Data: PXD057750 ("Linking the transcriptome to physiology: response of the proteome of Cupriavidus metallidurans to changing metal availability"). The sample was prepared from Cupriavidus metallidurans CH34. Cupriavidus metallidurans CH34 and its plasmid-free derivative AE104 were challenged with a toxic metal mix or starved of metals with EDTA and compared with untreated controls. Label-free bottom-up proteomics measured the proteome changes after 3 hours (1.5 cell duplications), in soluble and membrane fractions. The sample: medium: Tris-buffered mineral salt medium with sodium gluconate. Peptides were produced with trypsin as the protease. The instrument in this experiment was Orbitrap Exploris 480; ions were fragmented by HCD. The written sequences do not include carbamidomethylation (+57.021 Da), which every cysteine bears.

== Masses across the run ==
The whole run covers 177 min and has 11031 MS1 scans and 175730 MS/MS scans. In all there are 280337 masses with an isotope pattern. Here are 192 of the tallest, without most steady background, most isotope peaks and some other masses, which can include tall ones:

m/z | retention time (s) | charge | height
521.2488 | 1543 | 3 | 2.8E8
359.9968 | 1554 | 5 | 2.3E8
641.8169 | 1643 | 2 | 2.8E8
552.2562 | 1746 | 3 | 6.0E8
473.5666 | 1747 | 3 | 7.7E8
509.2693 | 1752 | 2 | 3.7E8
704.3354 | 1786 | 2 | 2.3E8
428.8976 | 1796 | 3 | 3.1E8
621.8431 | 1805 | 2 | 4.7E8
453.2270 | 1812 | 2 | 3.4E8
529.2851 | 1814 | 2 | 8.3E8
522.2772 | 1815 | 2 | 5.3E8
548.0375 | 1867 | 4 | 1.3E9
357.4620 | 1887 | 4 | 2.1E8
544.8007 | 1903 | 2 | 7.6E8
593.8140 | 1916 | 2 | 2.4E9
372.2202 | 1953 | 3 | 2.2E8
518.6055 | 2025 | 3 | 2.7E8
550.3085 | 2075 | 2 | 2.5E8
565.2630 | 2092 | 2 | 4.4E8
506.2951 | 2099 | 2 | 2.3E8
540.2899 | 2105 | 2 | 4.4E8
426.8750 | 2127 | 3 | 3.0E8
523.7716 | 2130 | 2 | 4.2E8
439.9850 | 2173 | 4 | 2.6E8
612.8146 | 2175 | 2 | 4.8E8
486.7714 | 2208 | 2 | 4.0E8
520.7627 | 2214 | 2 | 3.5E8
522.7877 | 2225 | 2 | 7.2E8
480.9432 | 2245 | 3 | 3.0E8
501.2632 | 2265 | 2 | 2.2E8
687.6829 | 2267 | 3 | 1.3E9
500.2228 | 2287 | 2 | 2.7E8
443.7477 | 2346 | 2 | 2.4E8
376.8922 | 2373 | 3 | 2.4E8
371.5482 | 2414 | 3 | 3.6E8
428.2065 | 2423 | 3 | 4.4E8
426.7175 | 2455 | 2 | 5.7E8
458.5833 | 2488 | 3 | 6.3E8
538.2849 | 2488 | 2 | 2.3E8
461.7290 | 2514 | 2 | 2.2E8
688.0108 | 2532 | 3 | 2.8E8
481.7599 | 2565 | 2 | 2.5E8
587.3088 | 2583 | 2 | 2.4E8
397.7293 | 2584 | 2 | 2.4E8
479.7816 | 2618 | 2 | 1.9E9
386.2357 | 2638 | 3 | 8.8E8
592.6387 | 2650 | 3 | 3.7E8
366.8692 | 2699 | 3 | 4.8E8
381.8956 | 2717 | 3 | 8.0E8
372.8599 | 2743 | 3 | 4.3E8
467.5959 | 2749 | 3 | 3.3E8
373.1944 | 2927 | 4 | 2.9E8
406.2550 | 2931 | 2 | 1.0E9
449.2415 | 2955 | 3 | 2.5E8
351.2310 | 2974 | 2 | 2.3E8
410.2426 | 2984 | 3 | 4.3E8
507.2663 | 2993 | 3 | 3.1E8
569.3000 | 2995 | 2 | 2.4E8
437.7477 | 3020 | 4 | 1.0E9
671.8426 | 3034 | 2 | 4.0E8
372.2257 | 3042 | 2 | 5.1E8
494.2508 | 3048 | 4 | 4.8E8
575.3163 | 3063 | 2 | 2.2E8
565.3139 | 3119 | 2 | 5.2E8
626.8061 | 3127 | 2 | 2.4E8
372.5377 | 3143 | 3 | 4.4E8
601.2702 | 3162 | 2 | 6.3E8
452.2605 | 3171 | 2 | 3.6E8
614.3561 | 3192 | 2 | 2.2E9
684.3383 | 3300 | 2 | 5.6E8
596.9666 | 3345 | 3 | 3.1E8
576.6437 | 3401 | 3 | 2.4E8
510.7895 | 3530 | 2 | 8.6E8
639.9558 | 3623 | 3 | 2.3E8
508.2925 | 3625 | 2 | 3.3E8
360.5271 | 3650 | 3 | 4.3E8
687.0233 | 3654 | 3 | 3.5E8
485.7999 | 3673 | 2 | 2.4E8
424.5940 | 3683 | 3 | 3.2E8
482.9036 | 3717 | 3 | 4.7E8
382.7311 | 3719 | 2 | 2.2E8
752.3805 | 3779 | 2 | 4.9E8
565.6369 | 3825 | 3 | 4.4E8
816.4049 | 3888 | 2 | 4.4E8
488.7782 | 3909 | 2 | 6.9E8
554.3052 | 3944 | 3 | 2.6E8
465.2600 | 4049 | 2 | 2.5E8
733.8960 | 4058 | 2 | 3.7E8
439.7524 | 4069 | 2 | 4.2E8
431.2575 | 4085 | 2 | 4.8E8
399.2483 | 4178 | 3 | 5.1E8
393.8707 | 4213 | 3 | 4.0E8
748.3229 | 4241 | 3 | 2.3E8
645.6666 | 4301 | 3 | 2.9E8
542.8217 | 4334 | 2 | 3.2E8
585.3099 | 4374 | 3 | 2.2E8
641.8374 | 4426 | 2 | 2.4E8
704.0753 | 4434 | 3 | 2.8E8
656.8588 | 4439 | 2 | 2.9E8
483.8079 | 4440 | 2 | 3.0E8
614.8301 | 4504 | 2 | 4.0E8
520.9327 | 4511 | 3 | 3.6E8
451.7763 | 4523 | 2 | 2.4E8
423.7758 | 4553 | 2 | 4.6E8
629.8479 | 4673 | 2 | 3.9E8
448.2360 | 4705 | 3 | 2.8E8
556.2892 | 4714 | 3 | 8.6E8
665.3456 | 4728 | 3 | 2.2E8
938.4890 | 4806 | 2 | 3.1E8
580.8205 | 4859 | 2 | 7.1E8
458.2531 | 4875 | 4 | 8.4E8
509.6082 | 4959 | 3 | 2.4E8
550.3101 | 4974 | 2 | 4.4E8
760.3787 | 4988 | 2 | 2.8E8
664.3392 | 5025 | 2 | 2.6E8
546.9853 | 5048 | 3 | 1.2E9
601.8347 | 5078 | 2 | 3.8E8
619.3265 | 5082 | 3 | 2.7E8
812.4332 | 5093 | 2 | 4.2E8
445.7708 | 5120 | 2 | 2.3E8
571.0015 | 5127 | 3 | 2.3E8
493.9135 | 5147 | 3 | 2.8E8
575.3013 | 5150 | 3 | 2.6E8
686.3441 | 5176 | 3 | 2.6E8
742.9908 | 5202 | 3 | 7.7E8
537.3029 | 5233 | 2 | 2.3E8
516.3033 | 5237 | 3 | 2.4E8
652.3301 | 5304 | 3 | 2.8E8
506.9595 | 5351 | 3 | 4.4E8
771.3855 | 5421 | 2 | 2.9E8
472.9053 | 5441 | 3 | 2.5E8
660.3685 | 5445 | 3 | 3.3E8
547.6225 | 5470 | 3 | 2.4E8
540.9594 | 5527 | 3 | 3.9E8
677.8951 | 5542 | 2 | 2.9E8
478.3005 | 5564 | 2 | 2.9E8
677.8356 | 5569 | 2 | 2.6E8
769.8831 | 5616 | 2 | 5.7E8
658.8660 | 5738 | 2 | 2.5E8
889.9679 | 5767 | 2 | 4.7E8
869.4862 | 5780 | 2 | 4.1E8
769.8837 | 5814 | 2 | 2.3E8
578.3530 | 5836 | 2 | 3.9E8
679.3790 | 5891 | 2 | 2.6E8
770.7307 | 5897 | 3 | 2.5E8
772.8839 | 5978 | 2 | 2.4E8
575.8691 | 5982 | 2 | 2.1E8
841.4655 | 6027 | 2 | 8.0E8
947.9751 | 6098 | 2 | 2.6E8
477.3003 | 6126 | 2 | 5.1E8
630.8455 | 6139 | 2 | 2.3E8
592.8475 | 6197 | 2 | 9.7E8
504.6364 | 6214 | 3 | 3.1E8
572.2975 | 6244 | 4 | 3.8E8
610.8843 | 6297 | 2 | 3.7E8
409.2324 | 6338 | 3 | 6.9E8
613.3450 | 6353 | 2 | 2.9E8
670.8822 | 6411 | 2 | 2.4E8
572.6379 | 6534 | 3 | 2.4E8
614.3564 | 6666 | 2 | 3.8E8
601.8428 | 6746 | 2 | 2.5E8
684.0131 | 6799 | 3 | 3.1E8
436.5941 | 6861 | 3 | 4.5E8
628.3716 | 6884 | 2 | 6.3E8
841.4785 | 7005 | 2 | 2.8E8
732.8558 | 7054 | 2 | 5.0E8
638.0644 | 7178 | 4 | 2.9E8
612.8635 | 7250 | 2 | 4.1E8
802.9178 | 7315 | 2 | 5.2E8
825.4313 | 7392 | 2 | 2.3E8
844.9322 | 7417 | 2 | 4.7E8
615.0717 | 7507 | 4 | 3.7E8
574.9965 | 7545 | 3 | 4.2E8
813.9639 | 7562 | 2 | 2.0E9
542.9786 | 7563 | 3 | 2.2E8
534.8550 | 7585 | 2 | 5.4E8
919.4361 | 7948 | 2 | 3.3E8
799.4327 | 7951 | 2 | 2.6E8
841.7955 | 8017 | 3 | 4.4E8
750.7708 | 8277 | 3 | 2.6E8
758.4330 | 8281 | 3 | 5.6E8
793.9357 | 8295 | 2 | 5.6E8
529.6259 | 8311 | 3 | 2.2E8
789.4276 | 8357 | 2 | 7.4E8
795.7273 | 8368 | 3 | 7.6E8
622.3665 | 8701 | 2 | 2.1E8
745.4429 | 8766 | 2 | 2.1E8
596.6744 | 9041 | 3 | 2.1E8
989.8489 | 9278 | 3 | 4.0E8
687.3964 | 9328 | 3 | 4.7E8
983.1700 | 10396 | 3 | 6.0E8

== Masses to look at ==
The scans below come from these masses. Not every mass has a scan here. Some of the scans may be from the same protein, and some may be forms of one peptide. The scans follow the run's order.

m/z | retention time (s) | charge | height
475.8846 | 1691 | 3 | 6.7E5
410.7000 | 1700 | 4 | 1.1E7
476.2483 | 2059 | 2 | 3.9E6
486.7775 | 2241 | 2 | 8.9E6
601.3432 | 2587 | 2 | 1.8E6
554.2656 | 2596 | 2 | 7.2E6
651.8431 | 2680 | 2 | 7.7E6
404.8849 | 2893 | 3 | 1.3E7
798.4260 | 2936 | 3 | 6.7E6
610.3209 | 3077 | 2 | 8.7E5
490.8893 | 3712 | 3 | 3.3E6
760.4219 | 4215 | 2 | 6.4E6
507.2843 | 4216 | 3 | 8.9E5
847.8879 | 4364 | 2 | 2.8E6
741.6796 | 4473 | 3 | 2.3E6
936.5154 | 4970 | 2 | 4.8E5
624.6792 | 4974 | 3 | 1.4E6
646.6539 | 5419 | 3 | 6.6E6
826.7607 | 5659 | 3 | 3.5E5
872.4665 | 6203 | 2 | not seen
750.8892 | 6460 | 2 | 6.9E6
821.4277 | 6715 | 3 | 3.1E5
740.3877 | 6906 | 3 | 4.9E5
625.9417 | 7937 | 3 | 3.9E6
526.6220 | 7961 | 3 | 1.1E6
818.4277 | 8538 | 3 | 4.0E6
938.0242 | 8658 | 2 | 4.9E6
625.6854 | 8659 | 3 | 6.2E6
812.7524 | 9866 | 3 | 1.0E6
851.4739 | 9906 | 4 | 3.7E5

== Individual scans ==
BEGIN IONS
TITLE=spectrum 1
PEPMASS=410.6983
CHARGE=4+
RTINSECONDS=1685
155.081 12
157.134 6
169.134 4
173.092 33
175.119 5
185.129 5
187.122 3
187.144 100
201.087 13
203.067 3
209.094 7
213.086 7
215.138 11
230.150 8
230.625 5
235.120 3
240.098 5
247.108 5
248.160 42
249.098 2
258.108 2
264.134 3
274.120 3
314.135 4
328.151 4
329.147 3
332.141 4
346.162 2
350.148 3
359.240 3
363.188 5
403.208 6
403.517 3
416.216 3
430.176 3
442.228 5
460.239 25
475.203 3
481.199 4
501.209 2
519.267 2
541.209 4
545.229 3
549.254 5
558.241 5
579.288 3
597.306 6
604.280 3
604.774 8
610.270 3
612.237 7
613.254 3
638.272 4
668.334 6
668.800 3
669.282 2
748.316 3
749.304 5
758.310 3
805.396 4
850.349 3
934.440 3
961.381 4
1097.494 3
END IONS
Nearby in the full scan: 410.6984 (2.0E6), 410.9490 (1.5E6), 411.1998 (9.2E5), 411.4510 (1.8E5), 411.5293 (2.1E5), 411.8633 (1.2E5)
Hits:
* TLAEQYEHAHPDTK (0.99)
Ion assignments: 157.134 [int LA-CO] | 173.092 [y3-H2O^2+] | 185.129 [int LA] | 187.144 [a2] | 201.087 [int AE] | 213.086 [int PD] | 215.138 [b2] | 230.150 [y2-H2O] | 230.625 [y4^2+] | 235.120 [int HP] | 240.098 [int EQ-H2O] | 248.160 [y2] | 258.108 [int EQ] | 314.135 [int PDT] | 329.147 [int AEQ] | 346.162 [y3-NH3] | 350.148 [int HPD] | 363.188 [y3] | 403.208 [y7^2+] | 430.176 [int YEH] | 442.228 [y4-H2O] | 460.239 [y4] | 475.203 [int EHAH] | 501.209 [int YEHA] | 549.254 [y9^2+] | 579.288 [y5-H2O] | 597.306 [y5] | 604.280 [y10-H2O^2+] | 604.774 [y10-NH3^2+] | 668.334 [y6] | 668.800 [y11-H2O^2+] | 669.282 [y11-NH3^2+] | 805.396 [y7] | 934.440 [y8] | 1097.494 [y9]

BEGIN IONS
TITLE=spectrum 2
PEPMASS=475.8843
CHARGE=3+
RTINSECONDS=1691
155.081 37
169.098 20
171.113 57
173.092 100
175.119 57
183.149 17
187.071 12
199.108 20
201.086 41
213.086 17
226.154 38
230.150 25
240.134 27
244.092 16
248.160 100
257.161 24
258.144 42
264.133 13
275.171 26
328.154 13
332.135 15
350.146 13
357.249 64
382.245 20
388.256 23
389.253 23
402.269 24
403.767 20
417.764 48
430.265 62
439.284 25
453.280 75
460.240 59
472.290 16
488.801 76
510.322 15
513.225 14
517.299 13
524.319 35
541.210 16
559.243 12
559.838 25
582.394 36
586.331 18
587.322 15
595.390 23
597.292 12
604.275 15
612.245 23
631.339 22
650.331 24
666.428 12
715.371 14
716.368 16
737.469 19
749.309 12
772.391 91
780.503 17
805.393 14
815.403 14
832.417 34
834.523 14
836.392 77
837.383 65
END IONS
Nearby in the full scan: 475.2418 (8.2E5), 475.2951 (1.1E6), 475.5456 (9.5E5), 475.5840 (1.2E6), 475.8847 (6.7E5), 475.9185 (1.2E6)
Against scan 1, this peptide measures about 214.13 Da lighter. The peaks in common include that scan's y2, y4, y5 and y7.
Hits:
* AEQYEHAHPDTK (0.75)
* none of these (0.25)
Ion assignments: 173.092 [a2] | 201.086 [b2] | 230.150 [y2-H2O] | 248.160 [y2] | 460.240 [y4] | 597.292 [y5] | 604.275 [y10-H2O^2+] | 650.331 [y6-H2O] | 805.393 [y7]

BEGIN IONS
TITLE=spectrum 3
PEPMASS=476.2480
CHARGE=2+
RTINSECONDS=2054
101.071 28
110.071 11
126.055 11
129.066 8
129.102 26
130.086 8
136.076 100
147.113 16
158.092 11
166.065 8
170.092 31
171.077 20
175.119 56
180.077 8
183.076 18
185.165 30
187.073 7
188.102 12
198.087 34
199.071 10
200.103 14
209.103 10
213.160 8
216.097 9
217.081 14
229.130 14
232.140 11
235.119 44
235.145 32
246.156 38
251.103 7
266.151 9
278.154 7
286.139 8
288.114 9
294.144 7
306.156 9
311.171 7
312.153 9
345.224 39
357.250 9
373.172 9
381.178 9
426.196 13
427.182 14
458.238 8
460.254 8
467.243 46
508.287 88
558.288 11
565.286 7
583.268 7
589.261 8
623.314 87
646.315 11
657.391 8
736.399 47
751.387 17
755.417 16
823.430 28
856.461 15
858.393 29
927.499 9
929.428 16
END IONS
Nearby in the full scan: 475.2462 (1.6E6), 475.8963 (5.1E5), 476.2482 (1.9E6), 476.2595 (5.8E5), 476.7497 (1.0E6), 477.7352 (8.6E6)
Hits:
* QSLDYVAR (0.99)
Ion assignments: 101.071 [a1] | 136.076 [imm Y] | 158.092 [y1-NH3] | 175.119 [y1] | 188.102 [a2] | 198.087 [b2-H2O] | 199.071 [b2-NH3] | 216.097 [b2] | 229.130 [y2-NH3] | 246.156 [y2] | 311.171 [b3-H2O] | 312.153 [b3-NH3] | 345.224 [y3] | 426.196 [b4-H2O] | 427.182 [b4-NH3] | 467.243 [p-H2O^2+] | 508.287 [y4] | 589.261 [b5-H2O] | 623.314 [y5] | 736.399 [y6] | 823.430 [y7]
Probably co-isolated: YVPHAPDGEVEGR (3+), giving 232.140 [y2] | 460.254 [y4] | 646.315 [y6] | 858.393 [y8] | 929.428 [y9]

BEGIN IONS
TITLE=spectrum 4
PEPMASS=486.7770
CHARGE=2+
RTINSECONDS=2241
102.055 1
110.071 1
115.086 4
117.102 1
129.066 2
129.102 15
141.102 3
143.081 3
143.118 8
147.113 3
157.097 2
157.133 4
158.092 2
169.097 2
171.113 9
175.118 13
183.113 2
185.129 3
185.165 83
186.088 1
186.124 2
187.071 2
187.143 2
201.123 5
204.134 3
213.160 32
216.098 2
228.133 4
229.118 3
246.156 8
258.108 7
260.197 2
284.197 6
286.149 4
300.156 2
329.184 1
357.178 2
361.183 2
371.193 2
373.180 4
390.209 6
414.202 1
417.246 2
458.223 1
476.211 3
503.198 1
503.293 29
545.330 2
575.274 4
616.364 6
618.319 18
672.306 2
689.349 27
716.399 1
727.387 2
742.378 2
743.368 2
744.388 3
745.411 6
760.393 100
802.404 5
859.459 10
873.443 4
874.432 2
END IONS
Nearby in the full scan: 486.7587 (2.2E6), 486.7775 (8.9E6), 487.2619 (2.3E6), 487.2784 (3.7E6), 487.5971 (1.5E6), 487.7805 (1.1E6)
Hits:
* LVAADLSQR (0.99)
Ion assignments: 115.086 [int AA-CO] | 143.081 [int AA] | 143.118 [int VA-CO] | 158.092 [y1-NH3] | 171.113 [int VA] | 175.118 [y1] | 183.113 [int LS-H2O] | 185.165 [a2] | 187.071 [int AD] | 201.123 [int LS] | 213.160 [b2] | 216.098 [int SQ] | 229.118 [int DL] | 258.108 [int AAD] | 284.197 [b3] | 286.149 [y2-NH3] | 300.156 [int ADL] | 371.193 [int AADL] | 373.180 [y3-NH3] | 390.209 [y3] | 503.293 [y4] | 618.319 [y5] | 742.378 [y7-H2O] | 743.368 [y7-NH3] | 760.393 [y7] | 859.459 [y8]
Probably co-isolated: AGVEAGEVIK (2+), giving 129.066 [b2] | 147.113 [y1] | 228.133 [b3] | 260.197 [y2] | 357.178 [b4] | 545.330 [y5] | 616.364 [y6] | 745.411 [y7]

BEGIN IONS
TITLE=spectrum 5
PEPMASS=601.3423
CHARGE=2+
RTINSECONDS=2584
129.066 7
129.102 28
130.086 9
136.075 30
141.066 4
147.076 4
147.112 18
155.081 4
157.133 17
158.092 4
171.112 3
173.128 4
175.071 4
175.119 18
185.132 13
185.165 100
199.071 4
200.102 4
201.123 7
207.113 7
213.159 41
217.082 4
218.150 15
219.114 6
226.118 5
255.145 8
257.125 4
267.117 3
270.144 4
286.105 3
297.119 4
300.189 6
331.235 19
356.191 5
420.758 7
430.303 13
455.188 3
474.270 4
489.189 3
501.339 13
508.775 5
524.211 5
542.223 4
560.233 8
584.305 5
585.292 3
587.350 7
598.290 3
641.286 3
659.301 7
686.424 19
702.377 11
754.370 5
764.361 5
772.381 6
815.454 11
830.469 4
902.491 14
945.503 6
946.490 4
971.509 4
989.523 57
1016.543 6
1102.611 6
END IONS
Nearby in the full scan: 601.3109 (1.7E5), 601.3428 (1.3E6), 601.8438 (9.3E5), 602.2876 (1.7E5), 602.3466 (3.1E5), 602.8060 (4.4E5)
Hits:
* VLSSEGQAVLAK (0.99)
Ion assignments: 129.102 [y1-H2O] | 130.086 [y1-NH3] | 147.076 [int SS-CO] | 147.112 [y1] | 171.112 [int AV] | 175.071 [int SS] | 185.165 [a2] | 199.071 [int SE-H2O] | 200.102 [int QA] | 201.123 [y2-NH3] | 213.159 [b2] | 217.082 [int SE] | 218.150 [y2] | 257.125 [int GQA] | 300.189 [b3] | 331.235 [y3] | 356.191 [int GQAV] | 430.303 [y4] | 501.339 [y5] | 686.424 [y7] | 754.370 [b8-H2O] | 772.381 [b8] | 815.454 [y8] | 902.491 [y9] | 971.509 [y10-H2O] | 989.523 [y10] | 1102.611 [y11]

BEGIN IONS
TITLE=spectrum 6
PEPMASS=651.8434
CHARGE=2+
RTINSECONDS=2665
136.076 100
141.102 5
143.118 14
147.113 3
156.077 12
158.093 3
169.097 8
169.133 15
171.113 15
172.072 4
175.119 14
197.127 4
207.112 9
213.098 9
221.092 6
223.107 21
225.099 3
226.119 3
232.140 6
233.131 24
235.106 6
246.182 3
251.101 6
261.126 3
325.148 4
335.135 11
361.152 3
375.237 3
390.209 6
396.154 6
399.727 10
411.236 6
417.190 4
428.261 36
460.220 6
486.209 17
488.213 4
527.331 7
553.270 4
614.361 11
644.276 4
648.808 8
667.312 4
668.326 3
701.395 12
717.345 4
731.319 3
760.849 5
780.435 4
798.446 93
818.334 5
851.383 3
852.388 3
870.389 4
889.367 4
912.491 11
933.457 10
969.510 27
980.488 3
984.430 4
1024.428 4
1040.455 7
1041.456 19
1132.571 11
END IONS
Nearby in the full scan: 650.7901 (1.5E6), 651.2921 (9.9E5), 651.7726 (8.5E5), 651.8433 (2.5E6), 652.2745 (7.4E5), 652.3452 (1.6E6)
Hits:
* VAYGNPSSVPVGR (0.99)
Ion assignments: 136.076 [imm Y] | 143.118 [a2] | 158.093 [y1-NH3] | 169.133 [int VP-CO] | 171.113 [b2] | 172.072 [int GN] | 175.119 [y1] | 197.127 [int VP] | 207.112 [int AY-CO] | 221.092 [int YG] | 232.140 [y2] | 235.106 [int AY] | 335.135 [int YGN] | 399.727 [y8^2+] | 411.236 [y4-NH3] | 428.261 [y4] | 488.213 [b5-NH3] | 527.331 [y5] | 614.361 [y6] | 701.395 [y7] | 780.435 [y8-H2O] | 798.446 [y8] | 912.491 [y9] | 969.510 [y10] | 1132.571 [y11]

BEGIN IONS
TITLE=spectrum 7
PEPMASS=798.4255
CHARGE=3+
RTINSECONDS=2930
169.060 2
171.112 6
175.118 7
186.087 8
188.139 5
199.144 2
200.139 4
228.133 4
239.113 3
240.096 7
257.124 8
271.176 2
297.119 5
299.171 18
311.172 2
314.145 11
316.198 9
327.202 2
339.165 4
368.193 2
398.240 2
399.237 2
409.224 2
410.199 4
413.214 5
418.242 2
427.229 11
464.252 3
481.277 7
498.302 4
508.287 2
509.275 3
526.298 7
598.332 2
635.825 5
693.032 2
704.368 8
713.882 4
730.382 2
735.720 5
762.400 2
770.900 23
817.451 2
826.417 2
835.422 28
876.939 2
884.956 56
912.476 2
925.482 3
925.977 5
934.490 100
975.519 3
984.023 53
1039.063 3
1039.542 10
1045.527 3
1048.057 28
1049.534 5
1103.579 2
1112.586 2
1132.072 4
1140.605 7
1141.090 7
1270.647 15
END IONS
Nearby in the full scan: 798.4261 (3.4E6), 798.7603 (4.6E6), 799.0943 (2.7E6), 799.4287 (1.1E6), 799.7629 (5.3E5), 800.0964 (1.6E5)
Hits:
* LGQQVVVENRPGAGGNIGTQTAAR (0.99)
Ion assignments: 171.112 [b2] | 175.118 [y1] | 186.087 [int GQ] | 199.144 [int VV] | 200.139 [int QV-CO] | 228.133 [int QV] | 257.124 [int QQ] | 271.176 [a3] | 299.171 [b3] | 314.145 [int GQQ] | 327.202 [int QVV] | 399.237 [a4] | 410.199 [b4-NH3] | 413.214 [int GQQV] | 418.242 [y4] | 427.229 [b4] | 498.302 [a5] | 508.287 [b5-H2O] | 509.275 [b5-NH3] | 526.298 [b5] | 635.825 [y14^2+] | 704.368 [y7] | 713.882 [y15^2+] | 770.900 [y16^2+] | 817.451 [y8] | 826.417 [y17-H2O^2+] | 835.422 [y17^2+] | 884.956 [y18^2+] | 925.482 [y19-H2O^2+] | 925.977 [y19-NH3^2+] | 934.490 [y19^2+] | 975.519 [y20-NH3^2+] | 984.023 [y20^2+] | 1039.542 [y21-NH3^2+] | 1045.527 [y11] | 1048.057 [y21^2+] | 1103.579 [y22-NH3^2+] | 1132.072 [y23-NH3^2+] | 1140.605 [y23^2+] | 1270.647 [y14]

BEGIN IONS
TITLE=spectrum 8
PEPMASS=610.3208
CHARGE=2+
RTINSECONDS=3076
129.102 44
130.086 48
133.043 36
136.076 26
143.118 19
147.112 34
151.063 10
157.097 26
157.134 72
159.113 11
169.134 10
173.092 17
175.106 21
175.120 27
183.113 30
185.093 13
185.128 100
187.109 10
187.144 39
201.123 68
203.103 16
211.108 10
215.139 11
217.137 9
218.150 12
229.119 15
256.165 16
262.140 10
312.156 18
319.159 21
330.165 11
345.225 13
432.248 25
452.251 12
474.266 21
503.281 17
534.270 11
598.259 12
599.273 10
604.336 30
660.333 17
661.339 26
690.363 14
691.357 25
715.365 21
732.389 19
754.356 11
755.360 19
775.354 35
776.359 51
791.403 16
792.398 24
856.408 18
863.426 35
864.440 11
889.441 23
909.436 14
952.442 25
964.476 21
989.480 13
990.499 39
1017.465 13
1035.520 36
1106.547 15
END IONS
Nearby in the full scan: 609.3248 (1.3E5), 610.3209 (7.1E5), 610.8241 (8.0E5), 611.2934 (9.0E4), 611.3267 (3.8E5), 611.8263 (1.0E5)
Hits:
* LAATMQTALGDK (0.99)
Ion assignments: 129.102 [y1-H2O] | 130.086 [y1-NH3] | 147.112 [y1] | 157.134 [a2] | 185.128 [b2] | 256.165 [b3] | 262.140 [y2] | 319.159 [y3] | 432.248 [y4] | 503.281 [y5] | 604.336 [y6] | 715.365 [y7-NH3] | 732.389 [y7] | 863.426 [y8] | 964.476 [y9] | 1035.520 [y10] | 1106.547 [y11]
Probably co-isolated: EVTIDADEGIR (2+), giving 175.120 [y1] | 229.119 [b2] | 330.165 [b3] | 345.225 [y3] | 474.266 [y4] | 660.333 [y6] | 775.354 [y7]

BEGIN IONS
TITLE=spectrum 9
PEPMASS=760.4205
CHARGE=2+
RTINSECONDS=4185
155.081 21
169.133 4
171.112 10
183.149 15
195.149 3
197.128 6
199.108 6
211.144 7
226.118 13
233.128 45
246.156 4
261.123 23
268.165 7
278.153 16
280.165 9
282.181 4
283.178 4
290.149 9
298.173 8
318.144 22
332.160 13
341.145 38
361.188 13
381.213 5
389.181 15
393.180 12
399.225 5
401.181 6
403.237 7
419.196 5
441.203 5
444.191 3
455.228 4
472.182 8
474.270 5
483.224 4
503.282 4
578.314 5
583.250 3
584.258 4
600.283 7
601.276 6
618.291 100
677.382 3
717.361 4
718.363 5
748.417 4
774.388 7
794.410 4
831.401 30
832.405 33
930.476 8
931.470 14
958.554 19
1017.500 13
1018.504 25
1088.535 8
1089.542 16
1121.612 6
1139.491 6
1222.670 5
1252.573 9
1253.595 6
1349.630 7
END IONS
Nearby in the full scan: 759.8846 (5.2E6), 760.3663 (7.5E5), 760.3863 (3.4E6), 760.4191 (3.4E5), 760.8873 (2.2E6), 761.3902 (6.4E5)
Hits:
* TPVTYPIAVTTQTK (0.90)
Ion assignments: 171.112 [a2] | 199.108 [b2] | 280.165 [b3-H2O] | 298.173 [b3] | 381.213 [b4-H2O] | 399.225 [b4] | 578.314 [y5] | 677.382 [y6] | 748.417 [y7] | 958.554 [y9] | 1121.612 [y10] | 1222.670 [y11]
Probably co-isolated: IGPYASVGGVPQDMK (2+), giving 268.165 [b3] | 278.153 [y2] | 393.180 [y3] | 618.291 [y5] | 717.361 [y6] | 831.401 [y8] | 930.476 [y9] | 1017.500 [y10] | 1088.535 [y11]

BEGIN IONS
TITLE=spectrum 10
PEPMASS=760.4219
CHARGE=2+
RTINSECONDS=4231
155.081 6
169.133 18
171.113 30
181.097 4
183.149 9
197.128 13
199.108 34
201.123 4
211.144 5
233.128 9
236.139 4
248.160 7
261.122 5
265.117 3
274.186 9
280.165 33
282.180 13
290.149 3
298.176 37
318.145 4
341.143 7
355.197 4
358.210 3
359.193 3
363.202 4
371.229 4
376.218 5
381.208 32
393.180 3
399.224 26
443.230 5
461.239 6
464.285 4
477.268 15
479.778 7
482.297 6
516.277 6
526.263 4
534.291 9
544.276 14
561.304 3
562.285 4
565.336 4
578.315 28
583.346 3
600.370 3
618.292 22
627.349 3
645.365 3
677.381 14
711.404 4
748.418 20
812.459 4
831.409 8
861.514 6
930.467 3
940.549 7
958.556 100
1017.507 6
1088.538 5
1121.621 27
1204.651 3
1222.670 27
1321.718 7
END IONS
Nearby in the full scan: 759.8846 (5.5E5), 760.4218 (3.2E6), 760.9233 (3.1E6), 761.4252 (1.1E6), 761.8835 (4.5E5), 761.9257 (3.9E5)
Same precursor as scan 9. Shared peaks include that scan's b3, b4, y5, y6, y7, y9, y10 and y11.
Hits:
* TPVTYPIAVTTQTK (0.99)
Ion assignments: 169.133 [int PV-CO] | 171.113 [a2] | 181.097 [b2-H2O] | 183.149 [int PI-CO] | 197.128 [int PV] | 199.108 [b2] | 201.123 [int VT] | 211.144 [int PI] | 233.128 [int YP-CO] | 248.160 [y2] | 261.122 [int YP] | 265.117 [int TY] | 280.165 [b3-H2O] | 282.180 [int PIA] | 298.176 [b3] | 358.210 [y3-H2O] | 359.193 [y3-NH3] | 371.229 [a4] | 376.218 [y3] | 381.208 [b4-H2O] | 399.224 [b4] | 461.239 [int PVTY] | 477.268 [y4] | 479.778 [y9^2+] | 482.297 [int PIAVT] | 534.291 [a5] | 544.276 [b5-H2O] | 562.285 [b5] | 578.315 [y5] | 583.346 [int PIAVTT] | 677.381 [y6] | 748.418 [y7] | 861.514 [y8] | 940.549 [y9-H2O] | 958.556 [y9] | 1121.621 [y10] | 1204.651 [y11-H2O] | 1222.670 [y11] | 1321.718 [y12]

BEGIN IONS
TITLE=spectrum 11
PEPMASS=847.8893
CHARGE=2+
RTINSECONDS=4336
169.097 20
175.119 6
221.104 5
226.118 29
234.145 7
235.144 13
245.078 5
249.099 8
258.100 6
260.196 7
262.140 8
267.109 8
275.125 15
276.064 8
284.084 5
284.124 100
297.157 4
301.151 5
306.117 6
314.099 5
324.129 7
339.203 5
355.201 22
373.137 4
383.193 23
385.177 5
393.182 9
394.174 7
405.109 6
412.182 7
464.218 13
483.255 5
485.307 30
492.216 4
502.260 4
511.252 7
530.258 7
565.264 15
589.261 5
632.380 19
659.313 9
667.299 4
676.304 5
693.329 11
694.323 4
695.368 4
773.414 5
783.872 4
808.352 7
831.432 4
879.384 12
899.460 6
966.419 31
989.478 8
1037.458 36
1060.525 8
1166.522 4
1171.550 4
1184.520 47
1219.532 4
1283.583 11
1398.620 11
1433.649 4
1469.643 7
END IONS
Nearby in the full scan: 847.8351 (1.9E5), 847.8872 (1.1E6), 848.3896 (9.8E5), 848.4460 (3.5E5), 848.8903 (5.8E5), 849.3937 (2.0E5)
Hits:
* GAPADVFASADQTAMDK (0.99)
Ion assignments: 169.097 [int AP] | 226.118 [b3] | 262.140 [y2] | 284.124 [int PAD] | 297.157 [b4] | 301.151 [int QTA] | 383.193 [int PADV] | 393.182 [y3] | 394.174 [b5-H2O] | 412.182 [b5] | 464.218 [y4] | 483.255 [a6] | 511.252 [b6] | 530.258 [int PADVF] | 565.264 [y5] | 676.304 [y6-NH3] | 693.329 [y6] | 808.352 [y7] | 879.384 [y8] | 966.419 [y9] | 1037.458 [y10] | 1166.522 [y11-H2O] | 1184.520 [y11] | 1283.583 [y12] | 1398.620 [y13] | 1433.649 [b15] | 1469.643 [y14]

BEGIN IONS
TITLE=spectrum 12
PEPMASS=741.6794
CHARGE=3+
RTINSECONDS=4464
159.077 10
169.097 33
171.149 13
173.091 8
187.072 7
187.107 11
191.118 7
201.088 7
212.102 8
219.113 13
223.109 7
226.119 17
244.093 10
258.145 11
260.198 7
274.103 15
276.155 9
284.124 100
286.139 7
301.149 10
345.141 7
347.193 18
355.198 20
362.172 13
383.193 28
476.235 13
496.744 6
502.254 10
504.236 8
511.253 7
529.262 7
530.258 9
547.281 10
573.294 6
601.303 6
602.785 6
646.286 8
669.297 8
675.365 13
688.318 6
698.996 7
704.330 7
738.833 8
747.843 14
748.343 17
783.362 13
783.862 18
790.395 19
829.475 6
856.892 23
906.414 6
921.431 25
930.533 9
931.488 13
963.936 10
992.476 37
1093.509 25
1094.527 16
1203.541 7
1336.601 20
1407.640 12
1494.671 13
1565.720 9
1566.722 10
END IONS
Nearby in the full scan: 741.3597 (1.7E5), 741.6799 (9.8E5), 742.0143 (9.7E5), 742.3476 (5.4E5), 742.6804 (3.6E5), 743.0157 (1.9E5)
Relative to scan 11, this peptide measures about 528.25 Da heavier. The peaks in common include that scan's b3 and b6. Moved by the same mass: scan 11's y2 to 790.395 (y7 here), y3 to 921.431 (y8 here), y4 to 992.476 (y9 here), y5 to 1093.509 (y10 here), y7 to 1336.601 (y12 here).
Hits:
* GAPADVFASADQTAMDKAEAEK (0.99)
Ion assignments: 159.077 [int AS] | 169.097 [int AP] | 173.091 [int TA] | 187.072 [int AD] | 191.118 [int FA-CO] | 201.088 [int AE] | 219.113 [int FA] | 226.119 [b3] | 244.093 [int DQ] | 258.145 [y2-H2O] | 274.103 [int SAD] | 276.155 [y2] | 284.124 [int PAD] | 286.139 [int ADV] | 301.149 [int QTA] | 345.141 [int DQT] | 347.193 [y3] | 362.172 [int DVF] | 383.193 [int PADV] | 476.235 [y4] | 496.744 [y9^2+] | 511.253 [b6] | 529.262 [y5-H2O] | 530.258 [int PADVF] | 547.281 [y5] | 602.785 [y11-NH3^2+] | 675.365 [y6] | 698.996 [y20^3+] | 704.330 [y13^2+] | 738.833 [y14-H2O^2+] | 747.843 [y14^2+] | 748.343 [y14^2+ iso1] | 783.362 [y15^2+] | 783.862 [y15^2+ iso1] | 790.395 [y7] | 856.892 [y16^2+] | 906.414 [y17^2+] | 921.431 [y8] | 963.936 [y18^2+] | 992.476 [y9] | 1093.509 [y10] | 1336.601 [y12] | 1407.640 [y13] | 1494.671 [y14] | 1565.720 [y15] | 1566.722 [y15 iso1]

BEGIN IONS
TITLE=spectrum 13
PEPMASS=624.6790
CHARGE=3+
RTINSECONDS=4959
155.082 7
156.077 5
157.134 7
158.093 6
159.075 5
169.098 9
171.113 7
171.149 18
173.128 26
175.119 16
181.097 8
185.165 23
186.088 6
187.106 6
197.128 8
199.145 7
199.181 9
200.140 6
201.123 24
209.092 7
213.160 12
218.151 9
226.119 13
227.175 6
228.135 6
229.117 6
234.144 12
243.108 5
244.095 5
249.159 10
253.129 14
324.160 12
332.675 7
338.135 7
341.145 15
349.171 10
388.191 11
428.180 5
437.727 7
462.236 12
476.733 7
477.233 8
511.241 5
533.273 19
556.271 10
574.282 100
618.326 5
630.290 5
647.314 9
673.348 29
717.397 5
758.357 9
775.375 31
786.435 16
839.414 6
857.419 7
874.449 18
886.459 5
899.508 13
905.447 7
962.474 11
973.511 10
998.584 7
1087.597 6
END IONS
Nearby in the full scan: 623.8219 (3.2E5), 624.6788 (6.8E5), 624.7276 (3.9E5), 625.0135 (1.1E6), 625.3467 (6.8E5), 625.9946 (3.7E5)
Hits:
* KDFAANQVVLIVPQDSK (0.99)
Ion assignments: 158.093 [int AN-CO] | 171.149 [int VV-CO] | 185.165 [int VL-CO] | 186.088 [int AN] | 197.128 [int VP] | 199.145 [int VV] | 199.181 [int LI-CO] | 200.140 [int QV-CO] | 213.160 [int VL] | 226.119 [b2-H2O] | 227.175 [int LI] | 228.135 [int QV] | 234.144 [y2] | 243.108 [int NQ] | 244.095 [int QD] | 324.160 [b6^2+] | 341.145 [int PQD] | 349.171 [y3] | 388.191 [b7^2+] | 428.180 [int PQDS] | 437.727 [b8^2+] | 462.236 [b4] | 477.233 [y4] | 533.273 [b5] | 556.271 [y5-H2O] | 574.282 [y5] | 630.290 [b6-NH3] | 647.314 [b6] | 673.348 [y6] | 758.357 [b7-NH3] | 775.375 [b7] | 786.435 [y7] | 857.419 [b8-NH3] | 874.449 [b8] | 899.508 [y8] | 973.511 [b9] | 998.584 [y9]

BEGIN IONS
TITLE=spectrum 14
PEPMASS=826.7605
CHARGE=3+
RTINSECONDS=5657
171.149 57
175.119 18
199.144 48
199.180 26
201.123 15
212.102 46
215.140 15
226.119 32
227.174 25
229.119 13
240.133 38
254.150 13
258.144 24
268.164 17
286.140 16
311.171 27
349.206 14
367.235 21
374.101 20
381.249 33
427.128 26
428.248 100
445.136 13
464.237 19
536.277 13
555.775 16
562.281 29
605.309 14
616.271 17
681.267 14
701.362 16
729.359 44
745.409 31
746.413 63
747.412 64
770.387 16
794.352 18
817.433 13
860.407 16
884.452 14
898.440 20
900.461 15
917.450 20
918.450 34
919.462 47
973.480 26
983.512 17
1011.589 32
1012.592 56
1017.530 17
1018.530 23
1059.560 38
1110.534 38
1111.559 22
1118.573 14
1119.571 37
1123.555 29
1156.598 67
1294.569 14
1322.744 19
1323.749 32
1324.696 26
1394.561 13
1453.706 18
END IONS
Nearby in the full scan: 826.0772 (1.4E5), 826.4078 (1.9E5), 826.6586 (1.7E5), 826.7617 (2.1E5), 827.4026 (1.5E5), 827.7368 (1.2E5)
Hits:
* DKLAAQGAEVLTGTPQQFSTM[Oxidation]LR (0.90)
Ion assignments: 175.119 [y1] | 226.119 [b2-H2O] | 428.248 [b4] | 536.277 [y4] | 562.281 [y9^2+] | 605.309 [y5-H2O] | 770.387 [y6] | 884.452 [b9] | 898.440 [y7] | 917.450 [y17-H2O^2+] | 919.462 [b18-H2O^2+] | 983.512 [b10] | 1059.560 [y9-CH4SO] | 1123.555 [y9]

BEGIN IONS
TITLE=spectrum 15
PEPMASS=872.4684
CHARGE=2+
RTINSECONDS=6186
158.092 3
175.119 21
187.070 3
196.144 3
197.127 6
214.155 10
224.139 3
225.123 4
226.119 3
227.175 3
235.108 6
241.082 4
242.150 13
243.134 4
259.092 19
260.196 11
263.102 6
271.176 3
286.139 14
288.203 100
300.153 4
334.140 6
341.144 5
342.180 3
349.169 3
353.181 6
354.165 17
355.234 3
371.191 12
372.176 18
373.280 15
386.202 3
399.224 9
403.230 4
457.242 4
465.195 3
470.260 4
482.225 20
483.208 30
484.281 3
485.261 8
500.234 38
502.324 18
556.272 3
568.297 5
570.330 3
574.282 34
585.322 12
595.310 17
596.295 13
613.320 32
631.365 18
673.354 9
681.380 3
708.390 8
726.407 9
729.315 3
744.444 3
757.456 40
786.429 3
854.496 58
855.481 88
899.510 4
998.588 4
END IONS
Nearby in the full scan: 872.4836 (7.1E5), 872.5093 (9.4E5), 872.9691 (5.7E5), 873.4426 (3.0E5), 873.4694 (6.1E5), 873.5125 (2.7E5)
Against scan 13, the neutral mass is about 128.09 Da lighter. Recurring here: that scan's y3, y5, y6, y7, y8 and y9. Moved by the same mass: scan 13's b4 to 334.140 (b3 here).
Hits:
* DFAANQVVLIVPQDSK (0.90)
Ion assignments: 235.108 [a2] | 263.102 [b2] | 334.140 [b3] | 349.169 [y3] | 556.272 [y5-H2O] | 574.282 [y5] | 673.354 [y6] | 729.315 [b7-NH3] | 786.429 [y7] | 899.510 [y8] | 998.588 [y9]

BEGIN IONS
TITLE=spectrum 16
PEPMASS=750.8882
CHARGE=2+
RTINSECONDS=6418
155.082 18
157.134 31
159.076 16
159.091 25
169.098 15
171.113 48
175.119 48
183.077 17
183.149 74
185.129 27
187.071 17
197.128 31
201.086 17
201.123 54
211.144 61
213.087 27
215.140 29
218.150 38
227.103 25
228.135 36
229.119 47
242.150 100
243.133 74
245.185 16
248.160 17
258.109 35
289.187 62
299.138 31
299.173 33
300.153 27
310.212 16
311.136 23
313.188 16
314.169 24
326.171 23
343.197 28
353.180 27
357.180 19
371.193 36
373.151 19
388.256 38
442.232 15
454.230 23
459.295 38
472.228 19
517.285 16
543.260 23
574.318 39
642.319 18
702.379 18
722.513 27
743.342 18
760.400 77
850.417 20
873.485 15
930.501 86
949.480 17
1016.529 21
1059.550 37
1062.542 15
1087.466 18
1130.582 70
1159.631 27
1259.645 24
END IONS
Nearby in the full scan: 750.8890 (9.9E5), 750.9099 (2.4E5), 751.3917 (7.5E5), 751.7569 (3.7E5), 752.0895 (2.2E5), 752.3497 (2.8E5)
Hits:
* GALEAEGLWDAVAAK (0.99)
Ion assignments: 159.091 [imm W] | 201.123 [y2-NH3] | 218.150 [y2] | 242.150 [b3] | 258.109 [int AEG] | 289.187 [y3] | 300.153 [int EGL] | 313.188 [int AVAA] | 314.169 [int ALE] | 343.197 [a4] | 353.180 [b4-H2O] | 357.180 [int DAVA] | 371.193 [b4] | 373.151 [int WDA] | 388.256 [y4] | 442.232 [b5] | 459.295 [y5] | 574.318 [y6] | 760.400 [y7] | 873.485 [y8] | 930.501 [y9] | 1059.550 [y10] | 1130.582 [y11]

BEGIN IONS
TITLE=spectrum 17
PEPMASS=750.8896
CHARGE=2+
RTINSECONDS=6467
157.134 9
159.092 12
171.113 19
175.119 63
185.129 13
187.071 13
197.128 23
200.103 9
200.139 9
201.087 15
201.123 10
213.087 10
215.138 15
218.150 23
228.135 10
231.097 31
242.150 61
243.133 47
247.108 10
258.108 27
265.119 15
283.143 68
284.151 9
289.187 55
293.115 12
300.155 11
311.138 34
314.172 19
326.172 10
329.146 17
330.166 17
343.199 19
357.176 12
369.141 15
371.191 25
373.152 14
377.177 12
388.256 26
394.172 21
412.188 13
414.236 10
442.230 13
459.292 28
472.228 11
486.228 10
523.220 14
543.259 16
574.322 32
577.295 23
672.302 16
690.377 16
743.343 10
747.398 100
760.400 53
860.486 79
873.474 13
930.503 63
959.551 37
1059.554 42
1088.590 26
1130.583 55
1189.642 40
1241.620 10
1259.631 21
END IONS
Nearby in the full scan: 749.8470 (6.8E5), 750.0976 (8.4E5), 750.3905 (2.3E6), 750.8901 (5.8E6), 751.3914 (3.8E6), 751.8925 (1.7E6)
Same precursor as scan 16. Shared peaks include scan 16's y4, y5, y6, y7, y8, y9, y10 and y11.
Hits:
* GALEAEGLWDAVAAK (0.99)
Ion assignments: 159.092 [imm W] | 200.139 [y2-H2O] | 201.123 [y2-NH3] | 218.150 [y2] | 242.150 [b3] | 258.108 [int AEG] | 289.187 [y3] | 300.155 [int EGL] | 314.172 [int ALE] | 343.199 [a4] | 357.176 [int DAVA] | 371.191 [b4] | 373.152 [int WDA] | 388.256 [y4] | 414.236 [a5] | 442.230 [b5] | 459.292 [y5] | 574.322 [y6] | 760.400 [y7] | 873.474 [y8] | 930.503 [y9] | 1059.554 [y10] | 1130.583 [y11] | 1241.620 [y12-H2O] | 1259.631 [y12]

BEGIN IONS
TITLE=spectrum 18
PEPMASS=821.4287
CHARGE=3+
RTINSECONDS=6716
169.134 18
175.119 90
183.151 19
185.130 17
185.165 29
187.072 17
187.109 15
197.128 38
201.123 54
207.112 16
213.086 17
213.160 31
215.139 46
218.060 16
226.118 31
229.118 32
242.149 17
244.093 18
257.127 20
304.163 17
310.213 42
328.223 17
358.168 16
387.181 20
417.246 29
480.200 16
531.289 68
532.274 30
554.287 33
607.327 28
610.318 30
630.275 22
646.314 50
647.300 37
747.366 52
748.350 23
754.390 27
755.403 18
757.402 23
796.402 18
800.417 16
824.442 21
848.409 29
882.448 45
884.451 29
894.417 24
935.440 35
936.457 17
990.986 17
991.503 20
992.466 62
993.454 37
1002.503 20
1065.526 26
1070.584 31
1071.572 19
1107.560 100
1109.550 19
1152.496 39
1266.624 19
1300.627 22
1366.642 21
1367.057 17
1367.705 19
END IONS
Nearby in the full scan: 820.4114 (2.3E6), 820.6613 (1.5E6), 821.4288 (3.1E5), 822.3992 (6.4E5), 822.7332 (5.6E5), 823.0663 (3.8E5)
Relative to scan 14, the neutral mass is about 16.00 Da lighter. Recurring here: that scan's b9 and y1. Moved by the same mass, divided by the ion's charge: scan 14's y6 to 754.390, y7 to 882.448, y9 to 1107.560, y9^2+ to 554.287.
Hits:
* DKLAAQGAEVLTGTPQQFSTMLR (0.90)
Ion assignments: 175.119 [y1] | 226.118 [b2-H2O] | 304.163 [y5^2+] | 554.287 [y9^2+] | 607.327 [y5] | 610.318 [b6-NH3] | 754.390 [y6] | 755.403 [b8] | 882.448 [y7] | 884.451 [b9] | 1107.560 [y9]

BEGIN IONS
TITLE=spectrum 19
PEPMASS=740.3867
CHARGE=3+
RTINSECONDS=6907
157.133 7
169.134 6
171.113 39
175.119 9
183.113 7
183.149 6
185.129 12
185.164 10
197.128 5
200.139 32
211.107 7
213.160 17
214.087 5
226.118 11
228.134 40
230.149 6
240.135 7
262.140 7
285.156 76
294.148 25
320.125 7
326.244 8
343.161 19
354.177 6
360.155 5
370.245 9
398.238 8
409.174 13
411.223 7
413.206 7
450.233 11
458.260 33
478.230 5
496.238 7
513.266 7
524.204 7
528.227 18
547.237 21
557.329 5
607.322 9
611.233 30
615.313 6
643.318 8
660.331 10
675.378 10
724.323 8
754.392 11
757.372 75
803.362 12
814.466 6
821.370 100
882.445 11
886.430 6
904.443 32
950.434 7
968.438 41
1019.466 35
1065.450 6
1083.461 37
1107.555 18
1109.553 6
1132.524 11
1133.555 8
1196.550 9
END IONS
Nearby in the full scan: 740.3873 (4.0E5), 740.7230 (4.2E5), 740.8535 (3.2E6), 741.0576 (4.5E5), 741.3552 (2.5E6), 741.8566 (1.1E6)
Compared with scan 18, the neutral mass is about 243.13 Da lighter. Recurring here: scan 18's y1, y5, y6, y7 and y9.
Hits:
* LAAQGAEVLTGTPQQFSTMLR (0.75)
* none of these (0.25)
Ion assignments: 157.133 [a2] | 175.119 [y1] | 185.129 [b2] | 607.322 [y5] | 754.392 [y6] | 882.445 [y7] | 1107.555 [y9]
Probably co-isolated: GLNLDFPLSDDM[Oxidation]K (2+), giving 171.113 [b2] | 285.156 [b3] | 294.148 [y2] | 398.238 [b4] | 409.174 [y3] | 513.266 [b5] | 524.204 [y4] | 611.233 [y5] | 660.331 [b6] | 724.323 [y6] | 821.370 [y7] | 968.438 [y8] | 1083.461 [y9] | 1196.550 [y10]

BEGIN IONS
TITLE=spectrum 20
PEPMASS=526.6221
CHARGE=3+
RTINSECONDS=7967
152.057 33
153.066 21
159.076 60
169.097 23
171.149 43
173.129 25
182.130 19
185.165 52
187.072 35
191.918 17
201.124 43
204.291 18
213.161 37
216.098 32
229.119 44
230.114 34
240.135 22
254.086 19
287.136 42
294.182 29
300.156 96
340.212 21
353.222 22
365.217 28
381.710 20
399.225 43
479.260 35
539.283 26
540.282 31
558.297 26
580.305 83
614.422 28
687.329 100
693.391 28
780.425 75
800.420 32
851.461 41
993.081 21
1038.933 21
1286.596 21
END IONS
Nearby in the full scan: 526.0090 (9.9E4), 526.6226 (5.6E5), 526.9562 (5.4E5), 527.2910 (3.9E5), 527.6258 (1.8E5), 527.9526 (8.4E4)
Hits:
* ADLVVSAAASLTNAFK (0.99)
Ion assignments: 159.076 [a2] | 173.129 [int SL-CO] | 185.165 [int LV-CO] | 187.072 [b2] | 201.124 [int SL] | 213.161 [int LV] | 216.098 [int TN] | 229.119 [int DL] | 230.114 [int SAA] | 240.135 [y4^2+] | 287.136 [int TNA] | 294.182 [y2] | 300.156 [b3] | 365.217 [y3] | 381.710 [y7-H2O^2+] | 399.225 [b4] | 479.260 [y4] | 580.305 [y5] | 693.391 [y6] | 780.425 [y7] | 851.461 [y8]

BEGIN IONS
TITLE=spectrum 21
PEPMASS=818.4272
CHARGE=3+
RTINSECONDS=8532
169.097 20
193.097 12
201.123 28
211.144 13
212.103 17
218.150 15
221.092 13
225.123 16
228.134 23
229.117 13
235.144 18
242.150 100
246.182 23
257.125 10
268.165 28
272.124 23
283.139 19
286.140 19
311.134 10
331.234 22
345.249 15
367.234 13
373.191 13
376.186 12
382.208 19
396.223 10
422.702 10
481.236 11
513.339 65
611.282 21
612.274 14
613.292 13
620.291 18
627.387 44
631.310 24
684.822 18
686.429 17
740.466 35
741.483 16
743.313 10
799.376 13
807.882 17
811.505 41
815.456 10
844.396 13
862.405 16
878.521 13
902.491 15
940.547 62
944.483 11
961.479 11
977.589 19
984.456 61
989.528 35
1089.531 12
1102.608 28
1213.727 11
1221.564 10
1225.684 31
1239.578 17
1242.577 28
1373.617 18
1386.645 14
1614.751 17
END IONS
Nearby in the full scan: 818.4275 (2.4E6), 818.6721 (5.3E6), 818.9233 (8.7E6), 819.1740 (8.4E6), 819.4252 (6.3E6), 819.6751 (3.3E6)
Relative to scan 5, the neutral mass is about 1251.59 Da heavier. The peaks in common include that scan's y2, y3, y8, y9, y10 and y11.
Hits:
* QAQQATSFVQYVLSSEGQAVLAK (0.90)
Ion assignments: 201.123 [y2-NH3] | 218.150 [y2] | 311.134 [b3-NH3] | 331.234 [y3] | 611.282 [b6-NH3] | 815.456 [y8] | 844.396 [b8-H2O] | 862.405 [b8] | 902.491 [y9] | 961.479 [b9] | 989.528 [y10] | 1089.531 [b10] | 1102.608 [y11]

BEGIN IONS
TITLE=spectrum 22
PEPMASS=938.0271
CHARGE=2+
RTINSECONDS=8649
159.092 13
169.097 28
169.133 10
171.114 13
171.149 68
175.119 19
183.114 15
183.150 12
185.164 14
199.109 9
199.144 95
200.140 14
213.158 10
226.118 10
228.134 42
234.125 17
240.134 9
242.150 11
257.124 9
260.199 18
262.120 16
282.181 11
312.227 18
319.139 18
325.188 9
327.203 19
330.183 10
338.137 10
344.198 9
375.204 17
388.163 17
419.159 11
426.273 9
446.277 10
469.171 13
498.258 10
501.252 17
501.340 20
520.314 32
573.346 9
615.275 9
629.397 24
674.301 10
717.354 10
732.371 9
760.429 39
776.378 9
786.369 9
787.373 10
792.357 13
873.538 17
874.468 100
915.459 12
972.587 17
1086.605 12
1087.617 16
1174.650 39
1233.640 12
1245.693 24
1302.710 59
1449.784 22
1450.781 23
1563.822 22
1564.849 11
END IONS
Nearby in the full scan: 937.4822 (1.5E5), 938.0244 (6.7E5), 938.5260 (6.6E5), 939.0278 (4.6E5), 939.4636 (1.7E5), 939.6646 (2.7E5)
Hits:
* VVLNFGASDVLMQQIIK (0.99)
Ion assignments: 171.149 [a2] | 185.164 [int VL-CO] | 199.144 [b2] | 200.140 [int LN-CO] | 213.158 [int VL] | 228.134 [int LN] | 234.125 [int NF-CO] | 242.150 [int QI] | 257.124 [int QQ] | 260.199 [y2] | 262.120 [int NF] | 312.227 [b3] | 319.139 [int NFG] | 327.203 [int VLN] | 344.198 [int VLM] | 375.204 [int LNF] | 388.163 [int MQQ] | 426.273 [b4] | 501.252 [int LMQQ] | 501.340 [y4] | 573.346 [b5] | 629.397 [y5] | 760.429 [y6] | 873.538 [y7] | 972.587 [y8] | 1087.617 [y9] | 1174.650 [y10] | 1245.693 [y11] | 1302.710 [y12] | 1449.784 [y13] | 1450.781 [y13 iso1] | 1563.822 [y14]

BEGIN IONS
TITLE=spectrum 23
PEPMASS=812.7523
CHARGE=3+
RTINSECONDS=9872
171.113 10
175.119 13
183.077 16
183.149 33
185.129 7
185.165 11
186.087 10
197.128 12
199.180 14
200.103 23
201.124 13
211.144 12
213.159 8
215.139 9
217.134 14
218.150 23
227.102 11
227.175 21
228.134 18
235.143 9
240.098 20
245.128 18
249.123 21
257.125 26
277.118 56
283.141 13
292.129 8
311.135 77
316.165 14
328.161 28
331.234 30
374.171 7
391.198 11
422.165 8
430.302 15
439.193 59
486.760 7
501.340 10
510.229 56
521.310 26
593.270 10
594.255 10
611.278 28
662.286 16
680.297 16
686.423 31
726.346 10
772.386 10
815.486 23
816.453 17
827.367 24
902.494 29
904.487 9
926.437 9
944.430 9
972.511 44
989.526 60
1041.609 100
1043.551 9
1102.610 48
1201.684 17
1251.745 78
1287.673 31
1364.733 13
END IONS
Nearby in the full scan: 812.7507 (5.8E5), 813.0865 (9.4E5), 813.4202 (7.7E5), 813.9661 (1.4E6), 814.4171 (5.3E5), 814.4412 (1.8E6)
Against scan 21, the neutral mass is about 17.02 Da lighter. The peaks in common include scan 21's y2, y3, y9, y10 and y11.
Hits:
* [Gln->pyro-Glu]-QAQQATSFVQYVLSSEGQAVLAK (0.99)
Ion assignments: 171.113 [int AV] | 183.077 [b2] | 185.129 [int LA] | 185.165 [int VL-CO] | 186.087 [int GQ] | 200.103 [int AQ] | 201.124 [y2-NH3] | 213.159 [int VL] | 218.150 [y2] | 228.134 [int VQ] | 257.125 [int QQ] | 283.141 [a3] | 292.129 [int QY] | 311.135 [b3] | 328.161 [int AQQ] | 331.234 [y3] | 391.198 [int VQY] | 422.165 [b4-NH3] | 430.302 [y4] | 439.193 [b4] | 501.340 [y5] | 510.229 [b5] | 593.270 [b6-H2O] | 594.255 [b6-NH3] | 611.278 [b6] | 680.297 [b7-H2O] | 686.423 [y7] | 827.367 [b8-H2O] | 902.494 [y9] | 904.487 [y17-H2O^2+] | 926.437 [b9-H2O] | 989.526 [y10] | 1102.610 [y11] | 1201.684 [y12] | 1364.733 [y13]

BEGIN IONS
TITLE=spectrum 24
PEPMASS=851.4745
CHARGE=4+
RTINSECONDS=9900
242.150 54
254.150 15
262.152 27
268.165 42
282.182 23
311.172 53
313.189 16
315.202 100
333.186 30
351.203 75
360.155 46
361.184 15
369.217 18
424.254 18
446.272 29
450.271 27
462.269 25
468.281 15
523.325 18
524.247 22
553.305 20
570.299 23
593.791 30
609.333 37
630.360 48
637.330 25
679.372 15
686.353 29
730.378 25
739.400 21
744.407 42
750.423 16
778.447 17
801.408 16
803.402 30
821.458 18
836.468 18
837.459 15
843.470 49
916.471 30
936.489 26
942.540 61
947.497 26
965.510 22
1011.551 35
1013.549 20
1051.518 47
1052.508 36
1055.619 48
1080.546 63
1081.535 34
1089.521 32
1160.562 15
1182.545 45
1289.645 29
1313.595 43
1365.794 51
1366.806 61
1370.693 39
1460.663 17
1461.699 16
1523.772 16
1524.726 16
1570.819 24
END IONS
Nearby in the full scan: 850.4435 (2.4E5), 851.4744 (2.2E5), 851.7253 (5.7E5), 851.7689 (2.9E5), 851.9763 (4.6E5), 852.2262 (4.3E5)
Hits:
* SIPFDPIKDFEPIAPVATVPNVLVVNPAFPAK (0.90)
Ion assignments: 268.165 [int APV] | 282.182 [int PIA] | 311.172 [int VPN] | 313.189 [int VVN] | 315.202 [y3] | 360.155 [int PFD] | 424.254 [int PNVL] | 462.269 [y4] | 468.281 [int PVATV] | 523.325 [int PNVLV] | 630.360 [y6] | 730.378 [int PIKDFE] | 744.407 [y7] | 843.470 [y8] | 942.540 [y9] | 1013.549 [b9] | 1055.619 [y10] | 1289.645 [b11] | 1365.794 [y13] | 1366.806 [y13 iso1] | 1570.819 [b14]

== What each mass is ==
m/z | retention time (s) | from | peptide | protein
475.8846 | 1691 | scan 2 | AEQYEHAHPDTK (uncertain) | modA, if the peptide is right
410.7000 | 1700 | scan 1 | TLAEQYEHAHPDTK | modA
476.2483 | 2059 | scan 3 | QSLDYVAR | modA
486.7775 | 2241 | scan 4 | LVAADLSQR | bugT
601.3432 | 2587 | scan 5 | VLSSEGQAVLAK | modA
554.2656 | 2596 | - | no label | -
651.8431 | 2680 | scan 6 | VAYGNPSSVPVGR | modA
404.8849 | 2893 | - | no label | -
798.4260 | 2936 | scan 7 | LGQQVVVENRPGAGGNIGTQTAAR | bugT
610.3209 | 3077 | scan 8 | LAATMQTALGDK | bugT
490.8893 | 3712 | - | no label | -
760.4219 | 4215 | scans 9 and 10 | TPVTYPIAVTTQTK | modA
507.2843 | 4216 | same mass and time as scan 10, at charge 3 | TPVTYPIAVTTQTK | modA
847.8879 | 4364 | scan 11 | GAPADVFASADQTAMDK | modA
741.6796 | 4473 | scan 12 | GAPADVFASADQTAMDKAEAEK | modA
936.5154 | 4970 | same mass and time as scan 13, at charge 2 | KDFAANQVVLIVPQDSK | modA
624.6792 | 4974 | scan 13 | KDFAANQVVLIVPQDSK | modA
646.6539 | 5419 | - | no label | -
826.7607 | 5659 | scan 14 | DKLAAQGAEVLTGTPQQFSTM[Oxidation]LR | bugT
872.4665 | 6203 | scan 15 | DFAANQVVLIVPQDSK | modA
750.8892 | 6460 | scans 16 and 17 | GALEAEGLWDAVAAK | modA
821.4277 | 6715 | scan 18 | DKLAAQGAEVLTGTPQQFSTMLR | bugT
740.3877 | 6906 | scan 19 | LAAQGAEVLTGTPQQFSTMLR (uncertain) | bugT, if the peptide is right
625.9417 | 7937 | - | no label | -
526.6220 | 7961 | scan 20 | ADLVVSAAASLTNAFK | modA
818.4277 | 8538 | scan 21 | QAQQATSFVQYVLSSEGQAVLAK | modA
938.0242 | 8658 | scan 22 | VVLNFGASDVLMQQIIK | modA
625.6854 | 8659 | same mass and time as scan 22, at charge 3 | VVLNFGASDVLMQQIIK | modA
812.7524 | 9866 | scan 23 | [Gln->pyro-Glu]-QAQQATSFVQYVLSSEGQAVLAK | modA
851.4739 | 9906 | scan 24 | SIPFDPIKDFEPIAPVATVPNVLVVNPAFPAK | bugT

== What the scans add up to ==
- Scans 1, 3, 5, 6, 9, 10, 11, 12, 13, 15, 16, 17, 20, 21, 22 and 23: 13 peptides of Molybdate transporter subunit periplasmic-binding component of ABC superfamily (modA, Q1LQW9). These scans cover residues 31-99, 107-123, 140-152, 156-170, 179-186 and 216-252 of its 258 residues. Scan 2 may belong here too.
- Scans 4, 7, 8, 14, 18 and 24: 5 peptides of Extra-cytoplasmic solute receptor (bugT, Q1LGM4). These scans cover residues 49-81, 106-137, 267-278 and 282-304 of its 322 residues. Scan 19 may belong here too.